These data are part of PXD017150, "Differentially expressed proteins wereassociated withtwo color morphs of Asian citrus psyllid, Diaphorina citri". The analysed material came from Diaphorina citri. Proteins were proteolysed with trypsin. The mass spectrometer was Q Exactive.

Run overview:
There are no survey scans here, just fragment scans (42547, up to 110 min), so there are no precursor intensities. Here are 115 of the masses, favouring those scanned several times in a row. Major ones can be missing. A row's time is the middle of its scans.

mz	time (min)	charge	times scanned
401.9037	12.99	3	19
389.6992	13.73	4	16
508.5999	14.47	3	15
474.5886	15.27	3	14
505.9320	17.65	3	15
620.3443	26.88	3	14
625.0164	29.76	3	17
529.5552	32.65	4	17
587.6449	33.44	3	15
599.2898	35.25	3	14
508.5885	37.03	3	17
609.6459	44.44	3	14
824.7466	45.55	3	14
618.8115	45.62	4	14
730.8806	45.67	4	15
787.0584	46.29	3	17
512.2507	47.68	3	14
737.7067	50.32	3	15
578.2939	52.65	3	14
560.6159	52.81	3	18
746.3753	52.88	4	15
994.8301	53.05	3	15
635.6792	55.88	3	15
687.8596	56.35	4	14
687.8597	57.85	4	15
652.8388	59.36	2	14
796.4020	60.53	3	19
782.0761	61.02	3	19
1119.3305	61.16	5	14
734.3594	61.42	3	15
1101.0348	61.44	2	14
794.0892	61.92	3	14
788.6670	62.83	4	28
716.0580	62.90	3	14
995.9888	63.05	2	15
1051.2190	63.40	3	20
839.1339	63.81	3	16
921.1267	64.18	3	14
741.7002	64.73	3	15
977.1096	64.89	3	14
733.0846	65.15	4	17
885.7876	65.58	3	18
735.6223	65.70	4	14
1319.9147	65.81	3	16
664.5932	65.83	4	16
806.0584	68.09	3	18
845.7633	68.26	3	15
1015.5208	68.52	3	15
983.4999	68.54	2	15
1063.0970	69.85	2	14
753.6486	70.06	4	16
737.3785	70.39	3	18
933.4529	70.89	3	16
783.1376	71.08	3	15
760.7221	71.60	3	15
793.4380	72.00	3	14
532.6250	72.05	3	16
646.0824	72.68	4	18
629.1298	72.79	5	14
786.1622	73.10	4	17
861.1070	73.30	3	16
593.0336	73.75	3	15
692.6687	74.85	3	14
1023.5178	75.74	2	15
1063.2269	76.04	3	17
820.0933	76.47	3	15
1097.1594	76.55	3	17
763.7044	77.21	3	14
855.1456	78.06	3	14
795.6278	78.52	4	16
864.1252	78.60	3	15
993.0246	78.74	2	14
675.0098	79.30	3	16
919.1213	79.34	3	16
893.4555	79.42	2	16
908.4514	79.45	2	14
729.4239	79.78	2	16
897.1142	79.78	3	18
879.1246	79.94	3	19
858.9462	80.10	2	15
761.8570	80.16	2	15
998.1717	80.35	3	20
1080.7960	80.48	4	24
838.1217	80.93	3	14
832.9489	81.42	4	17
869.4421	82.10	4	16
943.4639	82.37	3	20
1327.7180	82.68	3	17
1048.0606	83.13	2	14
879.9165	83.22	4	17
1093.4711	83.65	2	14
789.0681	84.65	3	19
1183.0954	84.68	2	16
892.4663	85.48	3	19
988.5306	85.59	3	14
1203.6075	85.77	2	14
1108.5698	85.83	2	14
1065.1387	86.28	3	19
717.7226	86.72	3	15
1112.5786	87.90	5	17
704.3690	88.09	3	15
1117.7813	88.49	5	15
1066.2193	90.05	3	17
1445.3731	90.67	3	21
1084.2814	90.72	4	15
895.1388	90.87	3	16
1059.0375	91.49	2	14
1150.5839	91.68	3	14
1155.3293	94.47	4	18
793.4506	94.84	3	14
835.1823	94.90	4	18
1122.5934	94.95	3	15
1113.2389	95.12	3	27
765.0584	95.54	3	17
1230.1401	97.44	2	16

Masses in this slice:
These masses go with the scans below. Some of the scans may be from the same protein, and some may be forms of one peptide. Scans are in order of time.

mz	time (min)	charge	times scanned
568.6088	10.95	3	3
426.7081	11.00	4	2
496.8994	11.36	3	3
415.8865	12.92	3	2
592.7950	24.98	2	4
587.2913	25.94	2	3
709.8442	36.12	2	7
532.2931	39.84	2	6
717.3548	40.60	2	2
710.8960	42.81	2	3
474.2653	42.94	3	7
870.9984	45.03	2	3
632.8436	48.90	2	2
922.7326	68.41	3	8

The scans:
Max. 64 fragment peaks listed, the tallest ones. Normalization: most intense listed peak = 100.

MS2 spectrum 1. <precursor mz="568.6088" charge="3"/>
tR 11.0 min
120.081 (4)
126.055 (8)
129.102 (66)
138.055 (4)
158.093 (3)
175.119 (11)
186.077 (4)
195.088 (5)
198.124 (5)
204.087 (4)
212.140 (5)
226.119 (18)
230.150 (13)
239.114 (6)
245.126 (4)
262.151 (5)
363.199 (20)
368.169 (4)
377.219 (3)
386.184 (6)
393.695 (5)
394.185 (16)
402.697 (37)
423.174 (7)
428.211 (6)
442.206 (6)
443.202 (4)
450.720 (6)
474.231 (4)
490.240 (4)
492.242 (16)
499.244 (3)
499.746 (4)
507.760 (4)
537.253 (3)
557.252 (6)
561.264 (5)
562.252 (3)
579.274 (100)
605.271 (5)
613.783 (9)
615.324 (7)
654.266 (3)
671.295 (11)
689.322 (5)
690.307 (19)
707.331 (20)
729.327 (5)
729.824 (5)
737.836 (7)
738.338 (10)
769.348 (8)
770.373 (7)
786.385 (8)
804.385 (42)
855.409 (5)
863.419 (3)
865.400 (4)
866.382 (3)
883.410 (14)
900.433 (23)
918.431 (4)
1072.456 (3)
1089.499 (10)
Putative peptide: TKFTHGNNPQSETSR
Estimated confidence: firm, 98%
Other contenders: n/a
Fragment annotation: {"y1": 175.119, "y2": 262.151, "y3": 363.199, "y4": 492.242, "y5": 579.274, "y6": 707.331, "y7": 804.385, "y7++": 402.697, "y8": 918.431, "y10": 1089.499, "y11++": 613.783, "y12+++": 443.202, "y13++": 737.836, "b2": 230.150, "b3": 377.219, "b5": 615.324, "b7": 786.385, "b7++": 393.695, "b8": 900.433, "b8++": 450.720, "b9++": 499.244, "y1-NH3": 158.093, "y2-NH3": 245.126, "y4-H2O": 474.231, "y5-H2O": 561.264, "y5-NH3": 562.252, "y6-H2O": 689.322, "y6-NH3": 690.307, "y7-NH3++": 394.185, "y11-NH3++": 605.271, "y13-NH3++": 729.327, "b2-H2O": 212.140, "b8-NH3": 883.410, "b8-NH3++": 442.206, "b9-H2O++": 490.240, "internal-HG": 195.088, "internal-PQ-CO": 198.124, "internal-PQ": 226.119, "internal-TH": 239.114, "internal-FTH-H2O": 368.169, "internal-FTH": 386.184, "internal-HGNN": 423.174, "imm. F": 120.081, "b9++ 13C": 499.746, "y13-NH3++ 13C": 729.824, "y13++ 13C": 738.338}

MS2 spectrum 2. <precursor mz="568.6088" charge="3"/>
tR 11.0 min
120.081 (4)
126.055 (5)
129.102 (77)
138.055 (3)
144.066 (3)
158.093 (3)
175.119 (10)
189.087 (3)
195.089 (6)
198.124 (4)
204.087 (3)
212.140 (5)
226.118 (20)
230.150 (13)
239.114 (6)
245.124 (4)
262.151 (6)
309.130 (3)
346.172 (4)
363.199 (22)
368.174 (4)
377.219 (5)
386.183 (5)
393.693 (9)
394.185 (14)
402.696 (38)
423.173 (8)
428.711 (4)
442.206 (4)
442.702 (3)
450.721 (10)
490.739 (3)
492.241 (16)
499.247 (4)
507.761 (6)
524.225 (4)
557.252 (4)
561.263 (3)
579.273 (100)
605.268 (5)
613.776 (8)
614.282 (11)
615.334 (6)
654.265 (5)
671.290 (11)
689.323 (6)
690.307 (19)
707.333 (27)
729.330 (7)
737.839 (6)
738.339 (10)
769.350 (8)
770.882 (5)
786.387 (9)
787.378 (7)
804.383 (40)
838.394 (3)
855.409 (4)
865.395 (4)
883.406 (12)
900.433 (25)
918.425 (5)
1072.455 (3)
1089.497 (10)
The same precursor as scan 1 and at about the same time. The peaks in common include scan 1's y5, y6, y7, y7++, y8, y10, y11++ and y13++.
Putative peptide: TKFTHGNNPQSETSR
Estimated confidence: firm, 98%
Other contenders: n/a
Fragment annotation: {"y1": 175.119, "y2": 262.151, "y3": 363.199, "y4": 492.241, "y5": 579.273, "y6": 707.333, "y7": 804.383, "y7++": 402.696, "y8": 918.425, "y10": 1089.497, "y11++": 613.776, "y13++": 737.839, "b2": 230.150, "b3": 377.219, "b7": 786.387, "b8": 900.433, "b8++": 450.721, "b9++": 499.247, "y1-NH3": 158.093, "y2-NH3": 245.124, "y3-NH3": 346.172, "y5-H2O": 561.263, "y6-H2O": 689.323, "y6-NH3": 690.307, "y7-NH3++": 394.185, "y11-NH3++": 605.268, "y13-NH3++": 729.330, "b2-H2O": 212.140, "b8-NH3": 883.406, "b8-NH3++": 442.206, "internal-TS": 189.087, "internal-HG": 195.089, "internal-PQ-CO": 198.124, "internal-PQ": 226.118, "internal-TH": 239.114, "internal-HGN": 309.130, "internal-FTH-H2O": 368.174, "internal-FTH": 386.183, "internal-HGNN": 423.173, "imm. F": 120.081, "y11++ 13C": 614.282, "y13++ 13C": 738.339}

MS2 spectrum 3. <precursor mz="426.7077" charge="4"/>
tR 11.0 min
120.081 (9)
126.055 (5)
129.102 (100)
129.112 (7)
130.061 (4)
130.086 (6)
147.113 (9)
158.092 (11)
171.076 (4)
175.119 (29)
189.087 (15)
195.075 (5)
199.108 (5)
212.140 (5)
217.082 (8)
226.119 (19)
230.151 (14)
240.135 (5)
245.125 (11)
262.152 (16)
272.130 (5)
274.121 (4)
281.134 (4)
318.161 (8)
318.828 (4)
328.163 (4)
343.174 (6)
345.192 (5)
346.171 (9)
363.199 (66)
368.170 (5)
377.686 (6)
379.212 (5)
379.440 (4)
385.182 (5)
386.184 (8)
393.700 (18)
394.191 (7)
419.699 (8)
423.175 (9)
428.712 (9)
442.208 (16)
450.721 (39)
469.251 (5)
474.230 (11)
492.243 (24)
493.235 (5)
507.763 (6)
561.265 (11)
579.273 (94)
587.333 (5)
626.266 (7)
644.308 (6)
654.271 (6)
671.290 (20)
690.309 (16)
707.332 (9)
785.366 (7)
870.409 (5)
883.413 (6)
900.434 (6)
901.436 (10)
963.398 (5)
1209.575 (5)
Same neutral mass as scan 1, in a different charge state and at about the same time. Shared peaks include that scan's b8, b8++, y1, y2, y3, y4, y5 and y6.
Putative peptide: TKFTHGNNPQSETSR
Estimated confidence: firm, 98%
Other contenders: n/a
Fragment annotation: {"y1": 175.119, "y2": 262.152, "y3": 363.199, "y4": 492.243, "y5": 579.273, "y6": 707.332, "b2": 230.151, "b7++": 393.700, "b8": 900.434, "b8++": 450.721, "y1-NH3": 158.092, "y2-NH3": 245.125, "y3-H2O": 345.192, "y3-NH3": 346.171, "y4-H2O": 474.230, "y5-H2O": 561.265, "y5-H2O++": 281.134, "y6-NH3": 690.309, "b2-H2O": 212.140, "b6-NH3++": 328.163, "b7-NH3++": 385.182, "b8-NH3": 883.413, "b8-NH3++": 442.208, "internal-TS-H2O": 171.076, "internal-TS": 189.087, "internal-SE": 217.082, "internal-PQ": 226.119, "internal-FTH-H2O": 368.170, "internal-FTH": 386.184, "internal-HGNN": 423.175, "imm. F": 120.081}

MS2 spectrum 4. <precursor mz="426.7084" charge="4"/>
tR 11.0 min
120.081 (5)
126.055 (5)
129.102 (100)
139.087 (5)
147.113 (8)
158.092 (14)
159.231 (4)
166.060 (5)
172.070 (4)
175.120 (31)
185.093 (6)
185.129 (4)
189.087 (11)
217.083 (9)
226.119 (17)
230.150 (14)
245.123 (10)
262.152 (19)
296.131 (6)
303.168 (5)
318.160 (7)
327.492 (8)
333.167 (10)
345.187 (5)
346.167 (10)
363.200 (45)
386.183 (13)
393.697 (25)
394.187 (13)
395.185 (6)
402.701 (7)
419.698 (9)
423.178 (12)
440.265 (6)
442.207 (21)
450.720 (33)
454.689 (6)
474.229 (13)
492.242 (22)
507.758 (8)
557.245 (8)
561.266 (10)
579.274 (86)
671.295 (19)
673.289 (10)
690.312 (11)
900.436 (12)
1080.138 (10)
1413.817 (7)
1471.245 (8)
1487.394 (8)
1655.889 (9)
Same neutral mass as scan 1, at another charge and at about the same time. Recurring here: that scan's b8, b8++, y1, y2, y3, y4, y5 and y7++.
Putative peptide: TKFTHGNNPQSETSR
Estimated confidence: firm, 98%
Other contenders: n/a
Fragment annotation: {"y1": 175.120, "y2": 262.152, "y3": 363.200, "y4": 492.242, "y5": 579.274, "y7++": 402.701, "b2": 230.150, "b7++": 393.697, "b8": 900.436, "b8++": 450.720, "b9+++": 333.167, "y1-NH3": 158.092, "y2-NH3": 245.123, "y3-H2O": 345.187, "y4-H2O": 474.229, "y5-H2O": 561.266, "y6-NH3": 690.312, "y7-NH3++": 394.187, "b8-NH3++": 442.207, "internal-GN": 172.070, "internal-TS": 189.087, "internal-SE": 217.083, "internal-PQ": 226.119, "internal-FTH": 386.183, "internal-HGNN": 423.178, "imm. F": 120.081}

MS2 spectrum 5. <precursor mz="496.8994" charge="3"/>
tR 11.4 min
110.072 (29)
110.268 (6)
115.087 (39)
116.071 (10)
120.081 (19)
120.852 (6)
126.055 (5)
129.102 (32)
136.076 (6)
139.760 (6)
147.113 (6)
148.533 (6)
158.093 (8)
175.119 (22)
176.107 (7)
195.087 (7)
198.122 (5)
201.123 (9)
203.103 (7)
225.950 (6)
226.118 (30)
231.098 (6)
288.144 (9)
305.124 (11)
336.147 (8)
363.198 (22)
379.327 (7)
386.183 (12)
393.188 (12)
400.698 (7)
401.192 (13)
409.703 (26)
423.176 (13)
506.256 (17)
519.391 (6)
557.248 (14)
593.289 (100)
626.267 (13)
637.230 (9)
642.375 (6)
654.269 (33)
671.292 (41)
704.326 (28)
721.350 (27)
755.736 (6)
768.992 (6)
Putative peptide: FTHGNNPQSE(me)TSR
Estimated confidence: good, 90%
Other contenders: n/a
Fragment annotation: {"y1": 175.119, "y3": 363.198, "y4": 506.256, "y5": 593.289, "y6": 721.350, "y7++": 409.703, "b3": 386.183, "b5": 557.248, "b6": 671.292, "b6++": 336.147, "y1-NH3": 158.093, "y5-H2O++": 288.144, "y6-NH3": 704.326, "y7-H2O++": 400.698, "y7-NH3++": 401.192, "b6-NH3": 654.269, "internal-HG": 195.087, "internal-PQ-CO": 198.122, "internal-SE(me)-CO": 203.103, "internal-PQ": 226.118, "internal-SE(me)": 231.098, "internal-HGNN": 423.176, "imm. H": 110.072, "imm. F": 120.081}

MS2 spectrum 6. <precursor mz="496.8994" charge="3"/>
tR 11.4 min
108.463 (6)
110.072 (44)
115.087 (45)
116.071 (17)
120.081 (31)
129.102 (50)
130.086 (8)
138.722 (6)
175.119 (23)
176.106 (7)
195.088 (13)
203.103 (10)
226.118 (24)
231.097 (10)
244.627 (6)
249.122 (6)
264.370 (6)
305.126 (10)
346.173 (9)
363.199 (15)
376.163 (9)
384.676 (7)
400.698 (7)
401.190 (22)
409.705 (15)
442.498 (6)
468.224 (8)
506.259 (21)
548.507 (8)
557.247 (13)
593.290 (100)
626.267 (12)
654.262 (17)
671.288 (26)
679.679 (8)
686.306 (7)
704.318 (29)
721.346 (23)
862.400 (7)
Same precursor as scan 5 and at about the same time. The peaks in common include that scan's b5, b6, y1, y3, y4, y5, y6 and y7++.
Putative peptide: FTHGNNPQSE(me)TSR
Estimated confidence: good, 90%
Other contenders: n/a
Fragment annotation: {"y1": 175.119, "y3": 363.199, "y4": 506.259, "y5": 593.290, "y6": 721.346, "y7++": 409.705, "b2": 249.122, "b5": 557.247, "b6": 671.288, "b7++": 384.676, "y3-NH3": 346.173, "y4-H2O++": 244.627, "y6-NH3": 704.318, "y7-H2O++": 400.698, "y7-NH3++": 401.190, "b6-NH3": 654.262, "b7-NH3++": 376.163, "internal-HG": 195.088, "internal-SE(me)-CO": 203.103, "internal-PQ": 226.118, "internal-SE(me)": 231.097, "imm. H": 110.072, "imm. F": 120.081}

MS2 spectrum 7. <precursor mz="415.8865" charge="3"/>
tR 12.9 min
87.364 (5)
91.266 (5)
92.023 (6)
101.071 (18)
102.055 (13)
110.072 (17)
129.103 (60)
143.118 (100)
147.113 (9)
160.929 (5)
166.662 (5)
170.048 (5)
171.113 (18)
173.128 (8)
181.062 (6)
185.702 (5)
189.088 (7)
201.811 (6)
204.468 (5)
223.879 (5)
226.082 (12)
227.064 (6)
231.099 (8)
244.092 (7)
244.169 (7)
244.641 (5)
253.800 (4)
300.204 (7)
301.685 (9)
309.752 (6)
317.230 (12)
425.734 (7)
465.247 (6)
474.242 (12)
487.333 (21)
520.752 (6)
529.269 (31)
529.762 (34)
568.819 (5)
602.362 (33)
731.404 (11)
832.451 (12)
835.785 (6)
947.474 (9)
Putative peptide: AVQDTEDAVK(me)R
Estimated confidence: fair, 65%
Other contenders: AVQDTEDAVKR(me) (speculative, 20%)
Same sequence; the site is what is uncertain.
Fragment annotation for the first candidate: {"y2": 317.230, "y4": 487.333, "y4++": 244.169, "y5": 602.362, "y5++": 301.685, "y6": 731.404, "y7": 832.451, "y8": 947.474, "y8++": 474.242, "b2": 171.113, "y2-NH3": 300.204, "y9-H2O++": 529.269, "y9-NH3++": 529.762, "a2": 143.118, "internal-TE": 231.099, "internal-QD": 244.092, "imm. Q": 101.071, "imm. E": 102.055}

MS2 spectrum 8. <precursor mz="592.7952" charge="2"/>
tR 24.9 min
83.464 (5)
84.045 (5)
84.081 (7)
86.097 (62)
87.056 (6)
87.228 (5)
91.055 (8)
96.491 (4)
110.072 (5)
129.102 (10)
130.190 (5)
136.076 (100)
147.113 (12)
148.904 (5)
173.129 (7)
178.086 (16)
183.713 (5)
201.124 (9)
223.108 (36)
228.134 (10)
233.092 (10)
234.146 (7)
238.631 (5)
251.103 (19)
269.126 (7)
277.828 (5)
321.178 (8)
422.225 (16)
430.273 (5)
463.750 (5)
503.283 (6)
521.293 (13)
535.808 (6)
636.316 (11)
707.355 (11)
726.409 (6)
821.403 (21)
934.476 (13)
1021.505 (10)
Putative peptide: YSLNADVTSSK
Estimated confidence: firm, 99%
Other contenders: n/a
Fragment annotation: {"y1": 147.113, "y2": 234.146, "y3": 321.178, "y4": 422.225, "y5": 521.293, "y6": 636.316, "y7": 707.355, "y8": 821.403, "y9": 934.476, "y10": 1021.505, "b2": 251.103, "y1-H2O": 129.102, "y5-H2O": 503.283, "b2-H2O": 233.092, "a2": 223.108, "internal-SL-CO": 173.129, "internal-SL": 201.124, "internal-LN": 228.134, "imm. K-NH3": 84.081, "imm. L/I": 86.097, "imm. N": 87.056, "imm. Y": 136.076}

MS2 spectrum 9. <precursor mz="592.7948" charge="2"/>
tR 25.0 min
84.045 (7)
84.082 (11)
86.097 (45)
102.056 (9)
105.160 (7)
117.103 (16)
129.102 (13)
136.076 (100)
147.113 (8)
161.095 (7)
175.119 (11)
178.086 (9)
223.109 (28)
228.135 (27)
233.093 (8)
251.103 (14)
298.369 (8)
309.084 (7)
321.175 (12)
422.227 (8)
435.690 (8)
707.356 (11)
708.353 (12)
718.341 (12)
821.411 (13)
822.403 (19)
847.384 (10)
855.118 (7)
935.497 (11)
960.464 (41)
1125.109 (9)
Same precursor as scan 8 and at about the same time. Recurring here: scan 8's b2, y1, y3, y4, y7 and y8.
Putative peptide: YSLNADVTSSK
Estimated confidence: firm, 99%
Other contenders: n/a
Fragment annotation: {"y1": 147.113, "y3": 321.175, "y4": 422.227, "y7": 707.356, "y8": 821.411, "b2": 251.103, "y1-H2O": 129.102, "b2-H2O": 233.093, "b8-NH3": 847.384, "a2": 223.109, "internal-LN": 228.135, "imm. K-NH3": 84.082, "imm. L/I": 86.097, "imm. Y": 136.076}

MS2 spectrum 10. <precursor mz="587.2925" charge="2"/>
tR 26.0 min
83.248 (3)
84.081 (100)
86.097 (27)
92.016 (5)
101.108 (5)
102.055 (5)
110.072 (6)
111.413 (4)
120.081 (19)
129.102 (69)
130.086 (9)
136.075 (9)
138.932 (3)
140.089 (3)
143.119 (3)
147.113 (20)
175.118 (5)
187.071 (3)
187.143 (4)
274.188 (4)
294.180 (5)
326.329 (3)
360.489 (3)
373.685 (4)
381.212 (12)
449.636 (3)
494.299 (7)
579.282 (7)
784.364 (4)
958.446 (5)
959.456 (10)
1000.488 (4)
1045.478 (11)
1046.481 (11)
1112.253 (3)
Putative peptide: KSGEYDISFK
Estimated confidence: firm, 99%
Other contenders: n/a
Fragment annotation: {"y1": 147.113, "y2": 294.180, "y3": 381.212, "y4": 494.299, "y8": 958.446, "y9": 1045.478, "y1-H2O": 129.102, "y1-NH3": 130.086, "a1": 101.108, "imm. K-NH3": 84.081, "imm. L/I": 86.097, "imm. E": 102.055, "imm. F": 120.081, "imm. Y": 136.075, "y9 13C": 1046.481}

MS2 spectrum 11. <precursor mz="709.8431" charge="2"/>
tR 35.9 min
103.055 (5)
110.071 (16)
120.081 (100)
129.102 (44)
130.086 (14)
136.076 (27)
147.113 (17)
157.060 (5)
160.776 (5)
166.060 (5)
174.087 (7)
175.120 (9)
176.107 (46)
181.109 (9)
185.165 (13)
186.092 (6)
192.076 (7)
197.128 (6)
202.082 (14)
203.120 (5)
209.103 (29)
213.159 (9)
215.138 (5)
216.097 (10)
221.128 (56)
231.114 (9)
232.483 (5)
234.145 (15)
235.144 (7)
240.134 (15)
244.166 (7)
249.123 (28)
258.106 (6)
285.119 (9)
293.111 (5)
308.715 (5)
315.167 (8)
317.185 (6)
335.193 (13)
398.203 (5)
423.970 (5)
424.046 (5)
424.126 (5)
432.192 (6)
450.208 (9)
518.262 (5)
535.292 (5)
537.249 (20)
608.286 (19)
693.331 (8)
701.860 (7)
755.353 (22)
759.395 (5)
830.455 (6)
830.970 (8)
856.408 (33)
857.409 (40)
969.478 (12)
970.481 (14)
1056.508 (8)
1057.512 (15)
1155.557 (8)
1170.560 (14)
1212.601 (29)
Putative peptide: FTNSLTFASDTSK
Estimated confidence: firm, 99%
Other contenders: n/a
Fragment annotation: {"y1": 147.113, "y2": 234.145, "y3": 335.193, "y5": 537.249, "y6": 608.286, "y7": 755.353, "y8": 856.408, "y10": 1056.508, "y11": 1170.560, "b2": 249.123, "b9": 969.478, "y1-H2O": 129.102, "y1-NH3": 130.086, "y3-H2O": 317.185, "b2-H2O": 231.114, "b4-H2O": 432.192, "a2": 221.128, "internal-NS-CO": 174.087, "internal-LT-H2O": 197.128, "internal-NS": 202.082, "internal-LT": 215.138, "internal-TN": 216.097, "internal-NSL": 315.167, "imm. F": 120.081, "b9 13C": 970.481}

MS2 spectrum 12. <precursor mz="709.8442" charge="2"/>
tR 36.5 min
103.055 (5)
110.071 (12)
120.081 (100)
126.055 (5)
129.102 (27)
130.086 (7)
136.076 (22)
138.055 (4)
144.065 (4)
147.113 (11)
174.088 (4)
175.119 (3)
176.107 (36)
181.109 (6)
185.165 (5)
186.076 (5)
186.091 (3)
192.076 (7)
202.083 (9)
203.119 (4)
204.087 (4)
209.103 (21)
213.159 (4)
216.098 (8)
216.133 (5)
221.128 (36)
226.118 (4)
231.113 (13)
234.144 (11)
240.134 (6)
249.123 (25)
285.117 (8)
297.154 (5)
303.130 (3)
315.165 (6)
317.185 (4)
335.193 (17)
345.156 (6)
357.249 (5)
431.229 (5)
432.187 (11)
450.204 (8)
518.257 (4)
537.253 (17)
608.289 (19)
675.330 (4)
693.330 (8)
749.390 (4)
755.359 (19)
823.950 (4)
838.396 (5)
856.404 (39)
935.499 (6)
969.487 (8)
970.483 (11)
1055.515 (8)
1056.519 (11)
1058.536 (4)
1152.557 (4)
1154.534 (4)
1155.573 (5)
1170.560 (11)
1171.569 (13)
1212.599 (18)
The same precursor as scan 11. Recurring here: scan 11's y2, y3, y5, y6, y7, y8, y10 and y11.
Putative peptide: FTNSLTFASDTSK
Estimated confidence: firm, 99%
Other contenders: n/a
Fragment annotation: {"y1": 147.113, "y2": 234.144, "y3": 335.193, "y5": 537.253, "y6": 608.289, "y7": 755.359, "y8": 856.404, "y10": 1056.519, "y11": 1170.560, "b2": 249.123, "b4": 450.204, "y1-H2O": 129.102, "y1-NH3": 130.086, "y2-H2O": 216.133, "y3-H2O": 317.185, "y8-H2O": 838.396, "y11-H2O": 1152.557, "b2-H2O": 231.113, "b3-H2O": 345.156, "b4-H2O": 432.187, "a2": 221.128, "internal-NS-CO": 174.088, "internal-NS": 202.083, "internal-TN": 216.098, "internal-TNS-H2O": 285.117, "internal-NSL-H2O": 297.154, "internal-TNS": 303.130, "internal-NSL": 315.165, "imm. F": 120.081, "y11 13C": 1171.569}

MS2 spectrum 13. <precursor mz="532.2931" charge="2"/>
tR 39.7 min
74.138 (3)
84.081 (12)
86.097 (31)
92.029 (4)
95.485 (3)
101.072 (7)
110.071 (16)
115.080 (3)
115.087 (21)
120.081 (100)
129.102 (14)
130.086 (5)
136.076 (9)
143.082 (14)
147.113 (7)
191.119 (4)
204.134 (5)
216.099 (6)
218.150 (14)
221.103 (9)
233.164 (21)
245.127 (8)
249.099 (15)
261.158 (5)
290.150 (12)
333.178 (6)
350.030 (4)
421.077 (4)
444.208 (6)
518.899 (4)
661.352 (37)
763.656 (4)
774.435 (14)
Putative peptide: AAFLSQLDAK
Estimated confidence: firm, 99%
Other contenders: n/a
Fragment annotation: {"y1": 147.113, "y2": 218.150, "y3": 333.178, "y6": 661.352, "y7": 774.435, "b2": 143.082, "b3": 290.150, "y1-H2O": 129.102, "y1-NH3": 130.086, "a2": 115.087, "internal-SQ": 216.099, "internal-FL-CO": 233.164, "internal-FL": 261.158, "internal-SQLD": 444.208, "imm. K-NH3": 84.081, "imm. L/I": 86.097, "imm. Q": 101.072, "imm. F": 120.081}

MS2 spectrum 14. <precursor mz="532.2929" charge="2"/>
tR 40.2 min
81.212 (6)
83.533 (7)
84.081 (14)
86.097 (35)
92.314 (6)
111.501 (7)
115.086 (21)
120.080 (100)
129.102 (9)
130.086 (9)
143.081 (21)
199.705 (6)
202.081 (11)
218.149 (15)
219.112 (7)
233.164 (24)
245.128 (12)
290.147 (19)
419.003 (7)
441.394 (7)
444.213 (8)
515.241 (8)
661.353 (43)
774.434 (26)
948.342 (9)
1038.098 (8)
The same precursor as scan 13. Recurring here: scan 13's b2, b3, y2, y6 and y7.
Putative peptide: AAFLSQLDAK
Estimated confidence: good, 90%
Other contenders: n/a
Fragment annotation: {"y2": 218.149, "y6": 661.353, "y7": 774.434, "b2": 143.081, "b3": 290.147, "y1-H2O": 129.102, "y1-NH3": 130.086, "a2": 115.086, "internal-AF": 219.112, "imm. K-NH3": 84.081, "imm. L/I": 86.097, "imm. F": 120.080}

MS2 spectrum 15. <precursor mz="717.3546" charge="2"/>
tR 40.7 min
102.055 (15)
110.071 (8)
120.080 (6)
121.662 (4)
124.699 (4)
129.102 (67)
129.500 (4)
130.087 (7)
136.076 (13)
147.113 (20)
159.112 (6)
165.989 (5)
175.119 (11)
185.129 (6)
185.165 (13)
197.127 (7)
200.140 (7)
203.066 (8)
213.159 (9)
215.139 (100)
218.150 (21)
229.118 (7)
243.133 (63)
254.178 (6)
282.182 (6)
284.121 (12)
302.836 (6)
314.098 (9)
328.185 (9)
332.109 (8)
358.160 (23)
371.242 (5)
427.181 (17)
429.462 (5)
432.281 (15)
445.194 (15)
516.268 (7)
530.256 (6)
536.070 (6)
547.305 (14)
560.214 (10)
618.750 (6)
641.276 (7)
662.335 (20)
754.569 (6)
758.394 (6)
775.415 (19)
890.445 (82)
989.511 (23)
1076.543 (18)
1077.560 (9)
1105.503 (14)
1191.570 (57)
Putative peptide: LEDSVDLDDTIAK
Estimated confidence: firm, 99%
Other contenders: n/a
Fragment annotation: {"y1": 147.113, "y2": 218.150, "y4": 432.281, "y5": 547.305, "y6": 662.335, "y7": 775.415, "y8": 890.445, "y9": 989.511, "y10": 1076.543, "y11": 1191.570, "b2": 243.133, "b3": 358.160, "b4": 445.194, "y1-H2O": 129.102, "y1-NH3": 130.087, "y2-H2O": 200.140, "y7-NH3": 758.394, "b4-H2O": 427.181, "b6-H2O": 641.276, "a2": 215.139, "internal-IA": 185.129, "internal-DS": 203.066, "internal-DL": 229.118, "internal-EDS-H2O": 314.098, "internal-VDL": 328.185, "internal-EDS": 332.109, "imm. E": 102.055}

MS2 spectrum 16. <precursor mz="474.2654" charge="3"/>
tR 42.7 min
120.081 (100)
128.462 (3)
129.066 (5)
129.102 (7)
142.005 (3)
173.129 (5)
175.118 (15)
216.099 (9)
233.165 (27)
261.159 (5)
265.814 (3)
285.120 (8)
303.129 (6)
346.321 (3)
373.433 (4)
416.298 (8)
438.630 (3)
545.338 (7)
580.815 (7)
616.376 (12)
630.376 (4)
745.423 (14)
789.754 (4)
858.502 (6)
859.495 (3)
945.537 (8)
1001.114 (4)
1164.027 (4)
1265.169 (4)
Putative peptide: FLTNSLEAELKR
Estimated confidence: firm, 99%
Other contenders: n/a
Fragment annotation: {"y1": 175.118, "y3": 416.298, "y4": 545.338, "y5": 616.376, "y6": 745.423, "y7": 858.502, "y8": 945.537, "y10++": 580.815, "b2": 261.159, "a2": 233.165, "internal-TN": 216.099, "internal-TNS-H2O": 285.120, "internal-TNS": 303.129, "imm. F": 120.081}

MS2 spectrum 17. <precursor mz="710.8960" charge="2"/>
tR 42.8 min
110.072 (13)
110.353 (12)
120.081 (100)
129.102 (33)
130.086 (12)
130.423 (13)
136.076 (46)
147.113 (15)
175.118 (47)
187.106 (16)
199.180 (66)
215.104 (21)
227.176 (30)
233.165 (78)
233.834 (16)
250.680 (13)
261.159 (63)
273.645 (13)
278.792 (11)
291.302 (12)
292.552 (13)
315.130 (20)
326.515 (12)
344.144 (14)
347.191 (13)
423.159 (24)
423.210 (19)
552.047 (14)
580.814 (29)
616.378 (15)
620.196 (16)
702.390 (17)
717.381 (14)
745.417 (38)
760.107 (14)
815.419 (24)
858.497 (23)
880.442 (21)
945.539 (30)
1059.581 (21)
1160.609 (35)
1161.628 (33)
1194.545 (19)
The same neutral mass as scan 16, at another charge and at about the same time. Recurring here: that scan's b2, y1, y5, y6, y7, y8 and y10++.
Putative peptide: FLTNSLEAELKR
Estimated confidence: firm, 99%
Other contenders: n/a
Fragment annotation: {"y1": 175.118, "y5": 616.378, "y6": 745.417, "y7": 858.497, "y8": 945.539, "y9": 1059.581, "y10": 1160.609, "y10++": 580.814, "b2": 261.159, "a2": 233.165, "precursor-NH3++": 702.390, "imm. F": 120.081}

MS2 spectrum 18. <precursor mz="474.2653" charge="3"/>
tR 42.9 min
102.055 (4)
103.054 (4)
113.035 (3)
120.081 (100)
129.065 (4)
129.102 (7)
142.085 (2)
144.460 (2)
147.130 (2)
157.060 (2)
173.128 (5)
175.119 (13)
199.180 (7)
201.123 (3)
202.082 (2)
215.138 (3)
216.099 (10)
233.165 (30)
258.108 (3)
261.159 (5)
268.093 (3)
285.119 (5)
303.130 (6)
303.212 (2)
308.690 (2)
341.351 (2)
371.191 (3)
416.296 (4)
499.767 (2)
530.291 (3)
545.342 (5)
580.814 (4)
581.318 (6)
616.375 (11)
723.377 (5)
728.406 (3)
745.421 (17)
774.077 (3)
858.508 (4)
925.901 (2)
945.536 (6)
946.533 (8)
The same precursor as scan 16 and at about the same time. Recurring here: that scan's y1, y3, y4, y5, y6, y7, y8 and y10++.
Putative peptide: FLTNSLEAELKR
Estimated confidence: firm, 99%
Other contenders: n/a
Fragment annotation: {"y1": 175.119, "y2": 303.212, "y3": 416.296, "y4": 545.342, "y5": 616.375, "y5++": 308.690, "y6": 745.421, "y7": 858.508, "y8": 945.536, "y9++": 530.291, "y10++": 580.814, "b2": 261.159, "a2": 233.165, "internal-SL-CO": 173.128, "internal-SL": 201.123, "internal-NS": 202.082, "internal-LT": 215.138, "internal-TN": 216.099, "internal-TNS-H2O": 285.119, "internal-TNS": 303.130, "imm. E": 102.055, "imm. F": 120.081}

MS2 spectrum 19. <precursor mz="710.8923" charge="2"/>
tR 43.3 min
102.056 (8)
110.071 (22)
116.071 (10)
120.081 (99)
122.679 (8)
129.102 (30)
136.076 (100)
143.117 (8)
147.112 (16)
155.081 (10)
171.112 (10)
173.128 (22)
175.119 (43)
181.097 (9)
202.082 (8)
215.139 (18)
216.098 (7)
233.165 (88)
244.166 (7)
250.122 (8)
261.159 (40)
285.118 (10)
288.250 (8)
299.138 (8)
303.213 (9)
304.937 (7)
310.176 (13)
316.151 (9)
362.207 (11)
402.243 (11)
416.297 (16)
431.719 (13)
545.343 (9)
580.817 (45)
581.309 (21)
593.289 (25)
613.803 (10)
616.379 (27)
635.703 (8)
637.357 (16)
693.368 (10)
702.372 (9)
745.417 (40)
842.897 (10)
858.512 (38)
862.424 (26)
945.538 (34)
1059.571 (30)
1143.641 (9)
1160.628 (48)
The same neutral mass as scan 18, in a different charge state and at about the same time. The peaks in common include that scan's y2, y3, y4, y5, y6, y7, y8 and y10++.
Putative peptide: FLTNSLEAELKR
Estimated confidence: firm, 99%
Other contenders: n/a
Fragment annotation: {"y1": 175.119, "y2": 303.213, "y3": 416.297, "y4": 545.343, "y5": 616.379, "y6": 745.417, "y7": 858.512, "y8": 945.538, "y9": 1059.571, "y10": 1160.628, "y10++": 580.817, "y11++": 637.357, "b2": 261.159, "b3": 362.207, "a2": 233.165, "precursor-NH3++": 702.372, "internal-NS": 202.082, "internal-LT": 215.139, "internal-TN": 216.098, "imm. E": 102.056, "imm. F": 120.081}

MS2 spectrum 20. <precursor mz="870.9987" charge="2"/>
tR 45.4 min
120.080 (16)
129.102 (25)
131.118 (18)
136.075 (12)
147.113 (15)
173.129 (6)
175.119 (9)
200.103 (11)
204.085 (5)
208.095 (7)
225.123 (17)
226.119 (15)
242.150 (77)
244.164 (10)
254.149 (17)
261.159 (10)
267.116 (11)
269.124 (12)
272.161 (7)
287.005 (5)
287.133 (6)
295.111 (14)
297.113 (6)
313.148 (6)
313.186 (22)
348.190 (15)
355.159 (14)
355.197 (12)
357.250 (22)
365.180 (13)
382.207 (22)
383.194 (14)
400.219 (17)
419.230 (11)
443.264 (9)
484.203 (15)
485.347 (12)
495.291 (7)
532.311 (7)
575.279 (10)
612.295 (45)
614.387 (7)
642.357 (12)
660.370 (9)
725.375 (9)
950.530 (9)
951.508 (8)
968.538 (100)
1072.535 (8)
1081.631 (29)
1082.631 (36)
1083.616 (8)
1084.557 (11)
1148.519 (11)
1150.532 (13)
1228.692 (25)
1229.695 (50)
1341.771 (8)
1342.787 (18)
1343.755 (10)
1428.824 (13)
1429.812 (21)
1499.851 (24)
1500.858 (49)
Putative peptide: IQASLFLPQEEKPLK
Estimated confidence: firm, 99%
Other contenders: n/a
Fragment annotation: {"y1": 147.113, "y3": 357.250, "y4": 485.347, "y5": 614.387, "y8": 968.538, "y9": 1081.631, "y10": 1228.692, "y11": 1341.771, "y12": 1428.824, "y13": 1499.851, "b2": 242.150, "b3": 313.186, "b4": 400.219, "b6": 660.370, "y1-H2O": 129.102, "y8-H2O": 950.530, "y8-NH3": 951.508, "y9-H2O++": 532.311, "b2-NH3": 225.123, "b4-H2O": 382.207, "b4-NH3": 383.194, "b5-H2O": 495.291, "b6-H2O": 642.357, "internal-QA": 200.103, "internal-PQ": 226.119, "internal-ASL-H2O": 254.149, "internal-LF": 261.159, "internal-QAS-H2O": 269.124, "internal-ASL": 272.161, "internal-QAS": 287.133, "internal-SLF": 348.190, "internal-PQE": 355.159, "internal-EKP": 355.197, "internal-ASLF": 419.230, "internal-PQEE": 484.203, "internal-PQEEK": 612.295, "imm. F": 120.080, "y9 13C": 1082.631}

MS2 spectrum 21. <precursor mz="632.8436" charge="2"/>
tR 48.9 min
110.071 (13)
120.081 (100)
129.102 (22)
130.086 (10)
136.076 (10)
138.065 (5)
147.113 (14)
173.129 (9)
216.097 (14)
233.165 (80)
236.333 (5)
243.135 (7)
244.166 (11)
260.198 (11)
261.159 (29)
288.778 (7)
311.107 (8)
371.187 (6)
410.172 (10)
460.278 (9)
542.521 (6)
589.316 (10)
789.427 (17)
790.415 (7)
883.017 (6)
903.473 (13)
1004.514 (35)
Compared with scan 19, the neutral mass is about 156.10 Da lighter. Recurring here: that scan's b2. Moved by the same mass: scan 19's y2 to 147.113 (y1 here), y3 to 260.198 (y2 here), y5 to 460.278 (y4 here), y6 to 589.316 (y5 here), y8 to 789.427 (y7 here).
Putative peptide: FLTNSLEAELK
Estimated confidence: firm, 99%
Other contenders: n/a
Fragment annotation: {"y1": 147.113, "y2": 260.198, "y4": 460.278, "y5": 589.316, "y7": 789.427, "y8": 903.473, "y9": 1004.514, "b2": 261.159, "y1-H2O": 129.102, "y1-NH3": 130.086, "a2": 233.165, "internal-TN": 216.097, "internal-LE": 243.135, "imm. F": 120.081}

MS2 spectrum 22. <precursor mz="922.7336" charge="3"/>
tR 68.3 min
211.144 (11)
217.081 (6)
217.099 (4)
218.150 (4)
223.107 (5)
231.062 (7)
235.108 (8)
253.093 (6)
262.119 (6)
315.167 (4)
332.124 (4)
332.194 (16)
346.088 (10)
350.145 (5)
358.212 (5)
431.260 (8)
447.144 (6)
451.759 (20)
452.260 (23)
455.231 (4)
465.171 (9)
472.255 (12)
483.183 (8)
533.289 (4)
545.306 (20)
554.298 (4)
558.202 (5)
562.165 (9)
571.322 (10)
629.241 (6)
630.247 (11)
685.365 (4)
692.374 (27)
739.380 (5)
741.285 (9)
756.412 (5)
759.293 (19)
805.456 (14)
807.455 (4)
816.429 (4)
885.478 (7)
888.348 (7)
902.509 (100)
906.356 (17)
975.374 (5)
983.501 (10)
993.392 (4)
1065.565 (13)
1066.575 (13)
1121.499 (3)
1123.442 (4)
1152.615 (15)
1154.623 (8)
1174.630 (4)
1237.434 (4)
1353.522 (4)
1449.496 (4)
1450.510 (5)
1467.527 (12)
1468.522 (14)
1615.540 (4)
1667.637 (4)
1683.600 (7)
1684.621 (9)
Putative peptide: ETHDFEFSEDDDFSYPLFNVNAK
Estimated confidence: firm, 99%
Other contenders: n/a
Fragment annotation: {"y2": 218.150, "y3": 332.194, "y4": 431.260, "y5": 545.306, "y6": 692.374, "y7": 805.456, "y8": 902.509, "y8++": 451.759, "y9": 1065.565, "y9++": 533.289, "y10": 1152.615, "b4": 483.183, "b5": 630.247, "b6": 759.293, "b7": 906.356, "b8": 993.392, "b12": 1467.527, "y3-NH3": 315.167, "y8-NH3": 885.478, "b3-H2O": 350.145, "b4-H2O": 465.171, "b6-H2O": 741.285, "b7-H2O": 888.348, "b8-H2O": 975.374, "b12-H2O": 1449.496, "b14-H2O": 1683.600, "internal-PL": 211.144, "internal-SE": 217.081, "internal-FS-H2O": 217.099, "internal-DD": 231.062, "internal-FS": 235.108, "internal-HD": 253.093, "internal-FN": 262.119, "internal-DDD": 346.088, "internal-PLF": 358.212, "internal-PLFN": 472.255, "internal-PLFNV": 571.322, "internal-PLFNVN": 685.365, "y8++ 13C": 452.260, "y9 13C": 1066.575, "b12-H2O 13C": 1450.510, "b12 13C": 1468.522}

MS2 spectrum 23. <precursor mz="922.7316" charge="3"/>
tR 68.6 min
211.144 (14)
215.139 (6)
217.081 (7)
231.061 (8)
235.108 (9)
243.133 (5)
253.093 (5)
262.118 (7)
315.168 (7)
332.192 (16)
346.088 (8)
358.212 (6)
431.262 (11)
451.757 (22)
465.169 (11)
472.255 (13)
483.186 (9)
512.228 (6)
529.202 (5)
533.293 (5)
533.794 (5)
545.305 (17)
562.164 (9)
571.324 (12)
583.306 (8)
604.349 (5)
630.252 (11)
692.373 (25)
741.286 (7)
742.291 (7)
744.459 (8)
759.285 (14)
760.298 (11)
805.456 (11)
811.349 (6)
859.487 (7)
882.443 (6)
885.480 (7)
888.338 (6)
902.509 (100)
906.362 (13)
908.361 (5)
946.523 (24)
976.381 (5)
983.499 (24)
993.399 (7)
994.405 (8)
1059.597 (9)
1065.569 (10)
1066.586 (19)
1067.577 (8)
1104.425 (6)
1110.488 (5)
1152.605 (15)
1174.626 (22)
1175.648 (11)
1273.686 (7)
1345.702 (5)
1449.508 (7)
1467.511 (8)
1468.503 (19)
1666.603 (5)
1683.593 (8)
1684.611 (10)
The same precursor as scan 22 and at about the same time. The peaks in common include scan 22's y5, y6, y7, y8, y8++, y9, y9++ and y10.
Putative peptide: ETHDFEFSEDDDFSYPLFNVNAK
Estimated confidence: firm, 99%
Other contenders: n/a
Fragment annotation: {"y3": 332.192, "y4": 431.262, "y5": 545.305, "y6": 692.373, "y7": 805.456, "y8": 902.509, "y8++": 451.757, "y9": 1065.569, "y9++": 533.293, "y10": 1152.605, "b4": 483.186, "b5": 630.252, "b6": 759.285, "b7": 906.362, "b8": 993.399, "b12": 1467.511, "y3-NH3": 315.168, "y8-NH3": 885.480, "b4-H2O": 465.169, "b6-H2O": 741.286, "b9-H2O": 1104.425, "b12-H2O": 1449.508, "b14-H2O": 1683.593, "internal-PL": 211.144, "internal-SE": 217.081, "internal-DD": 231.061, "internal-FS": 235.108, "internal-HD": 253.093, "internal-FN": 262.118, "internal-DDD": 346.088, "internal-PLF": 358.212, "internal-PLFN": 472.255, "internal-HDFE": 529.202, "internal-PLFNV": 571.324, "y9++ 13C": 533.794, "b8 13C": 994.405}

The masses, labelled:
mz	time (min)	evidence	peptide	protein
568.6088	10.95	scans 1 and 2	TKFTHGNNPQSETSR	LOW QUALITY PROTEIN: apolipophorins-like (A0A3Q0IJI9)
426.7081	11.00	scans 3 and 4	TKFTHGNNPQSETSR	LOW QUALITY PROTEIN: apolipophorins-like (A0A3Q0IJI9)
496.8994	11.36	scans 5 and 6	FTHGNNPQSE(me)TSR	LOW QUALITY PROTEIN: apolipophorins-like (A0A3Q0IJI9)
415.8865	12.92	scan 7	AVQDTEDAVK(me)R (site uncertain)	LOW QUALITY PROTEIN: apolipophorins-like (A0A3Q0IJI9)
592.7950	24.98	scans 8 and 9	YSLNADVTSSK	LOW QUALITY PROTEIN: apolipophorins-like (A0A3Q0IJI9)
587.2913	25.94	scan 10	KSGEYDISFK	LOW QUALITY PROTEIN: apolipophorins-like (A0A3Q0IJI9)
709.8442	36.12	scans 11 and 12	FTNSLTFASDTSK	LOW QUALITY PROTEIN: apolipophorins-like (A0A3Q0IJI9)
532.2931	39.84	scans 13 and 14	AAFLSQLDAK	LOW QUALITY PROTEIN: apolipophorins-like (A0A3Q0IJI9)
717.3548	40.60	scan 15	LEDSVDLDDTIAK	LOW QUALITY PROTEIN: apolipophorins-like (A0A3Q0IJI9)
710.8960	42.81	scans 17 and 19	FLTNSLEAELKR	LOW QUALITY PROTEIN: apolipophorins-like (A0A3Q0IJI9)
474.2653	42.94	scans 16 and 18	FLTNSLEAELKR	LOW QUALITY PROTEIN: apolipophorins-like (A0A3Q0IJI9)
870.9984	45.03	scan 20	IQASLFLPQEEKPLK	LOW QUALITY PROTEIN: apolipophorins-like (A0A3Q0IJI9)
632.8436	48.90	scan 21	FLTNSLEAELK	LOW QUALITY PROTEIN: apolipophorins-like (A0A3Q0IJI9)
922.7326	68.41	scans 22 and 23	ETHDFEFSEDDDFSYPLFNVNAK	LOW QUALITY PROTEIN: apolipophorins-like (A0A3Q0IJI9)

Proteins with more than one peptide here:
- Scans 1, 2, 3, 4, 5, 6, 7, 8, 9, 10, 11, 12, 13, 14, 15, 16, 17, 18, 19, 20, 21, 22 and 23: 12 peptides of LOW QUALITY PROTEIN: apolipophorins-like (LOC103505251, A0A3Q0IJI9). These scans cover residues 765-788, 873-887, 901-923, 949-958, 963-972, 975-986, 996-1008, 1014-1024 and 1033-1047 of its 3116 residues.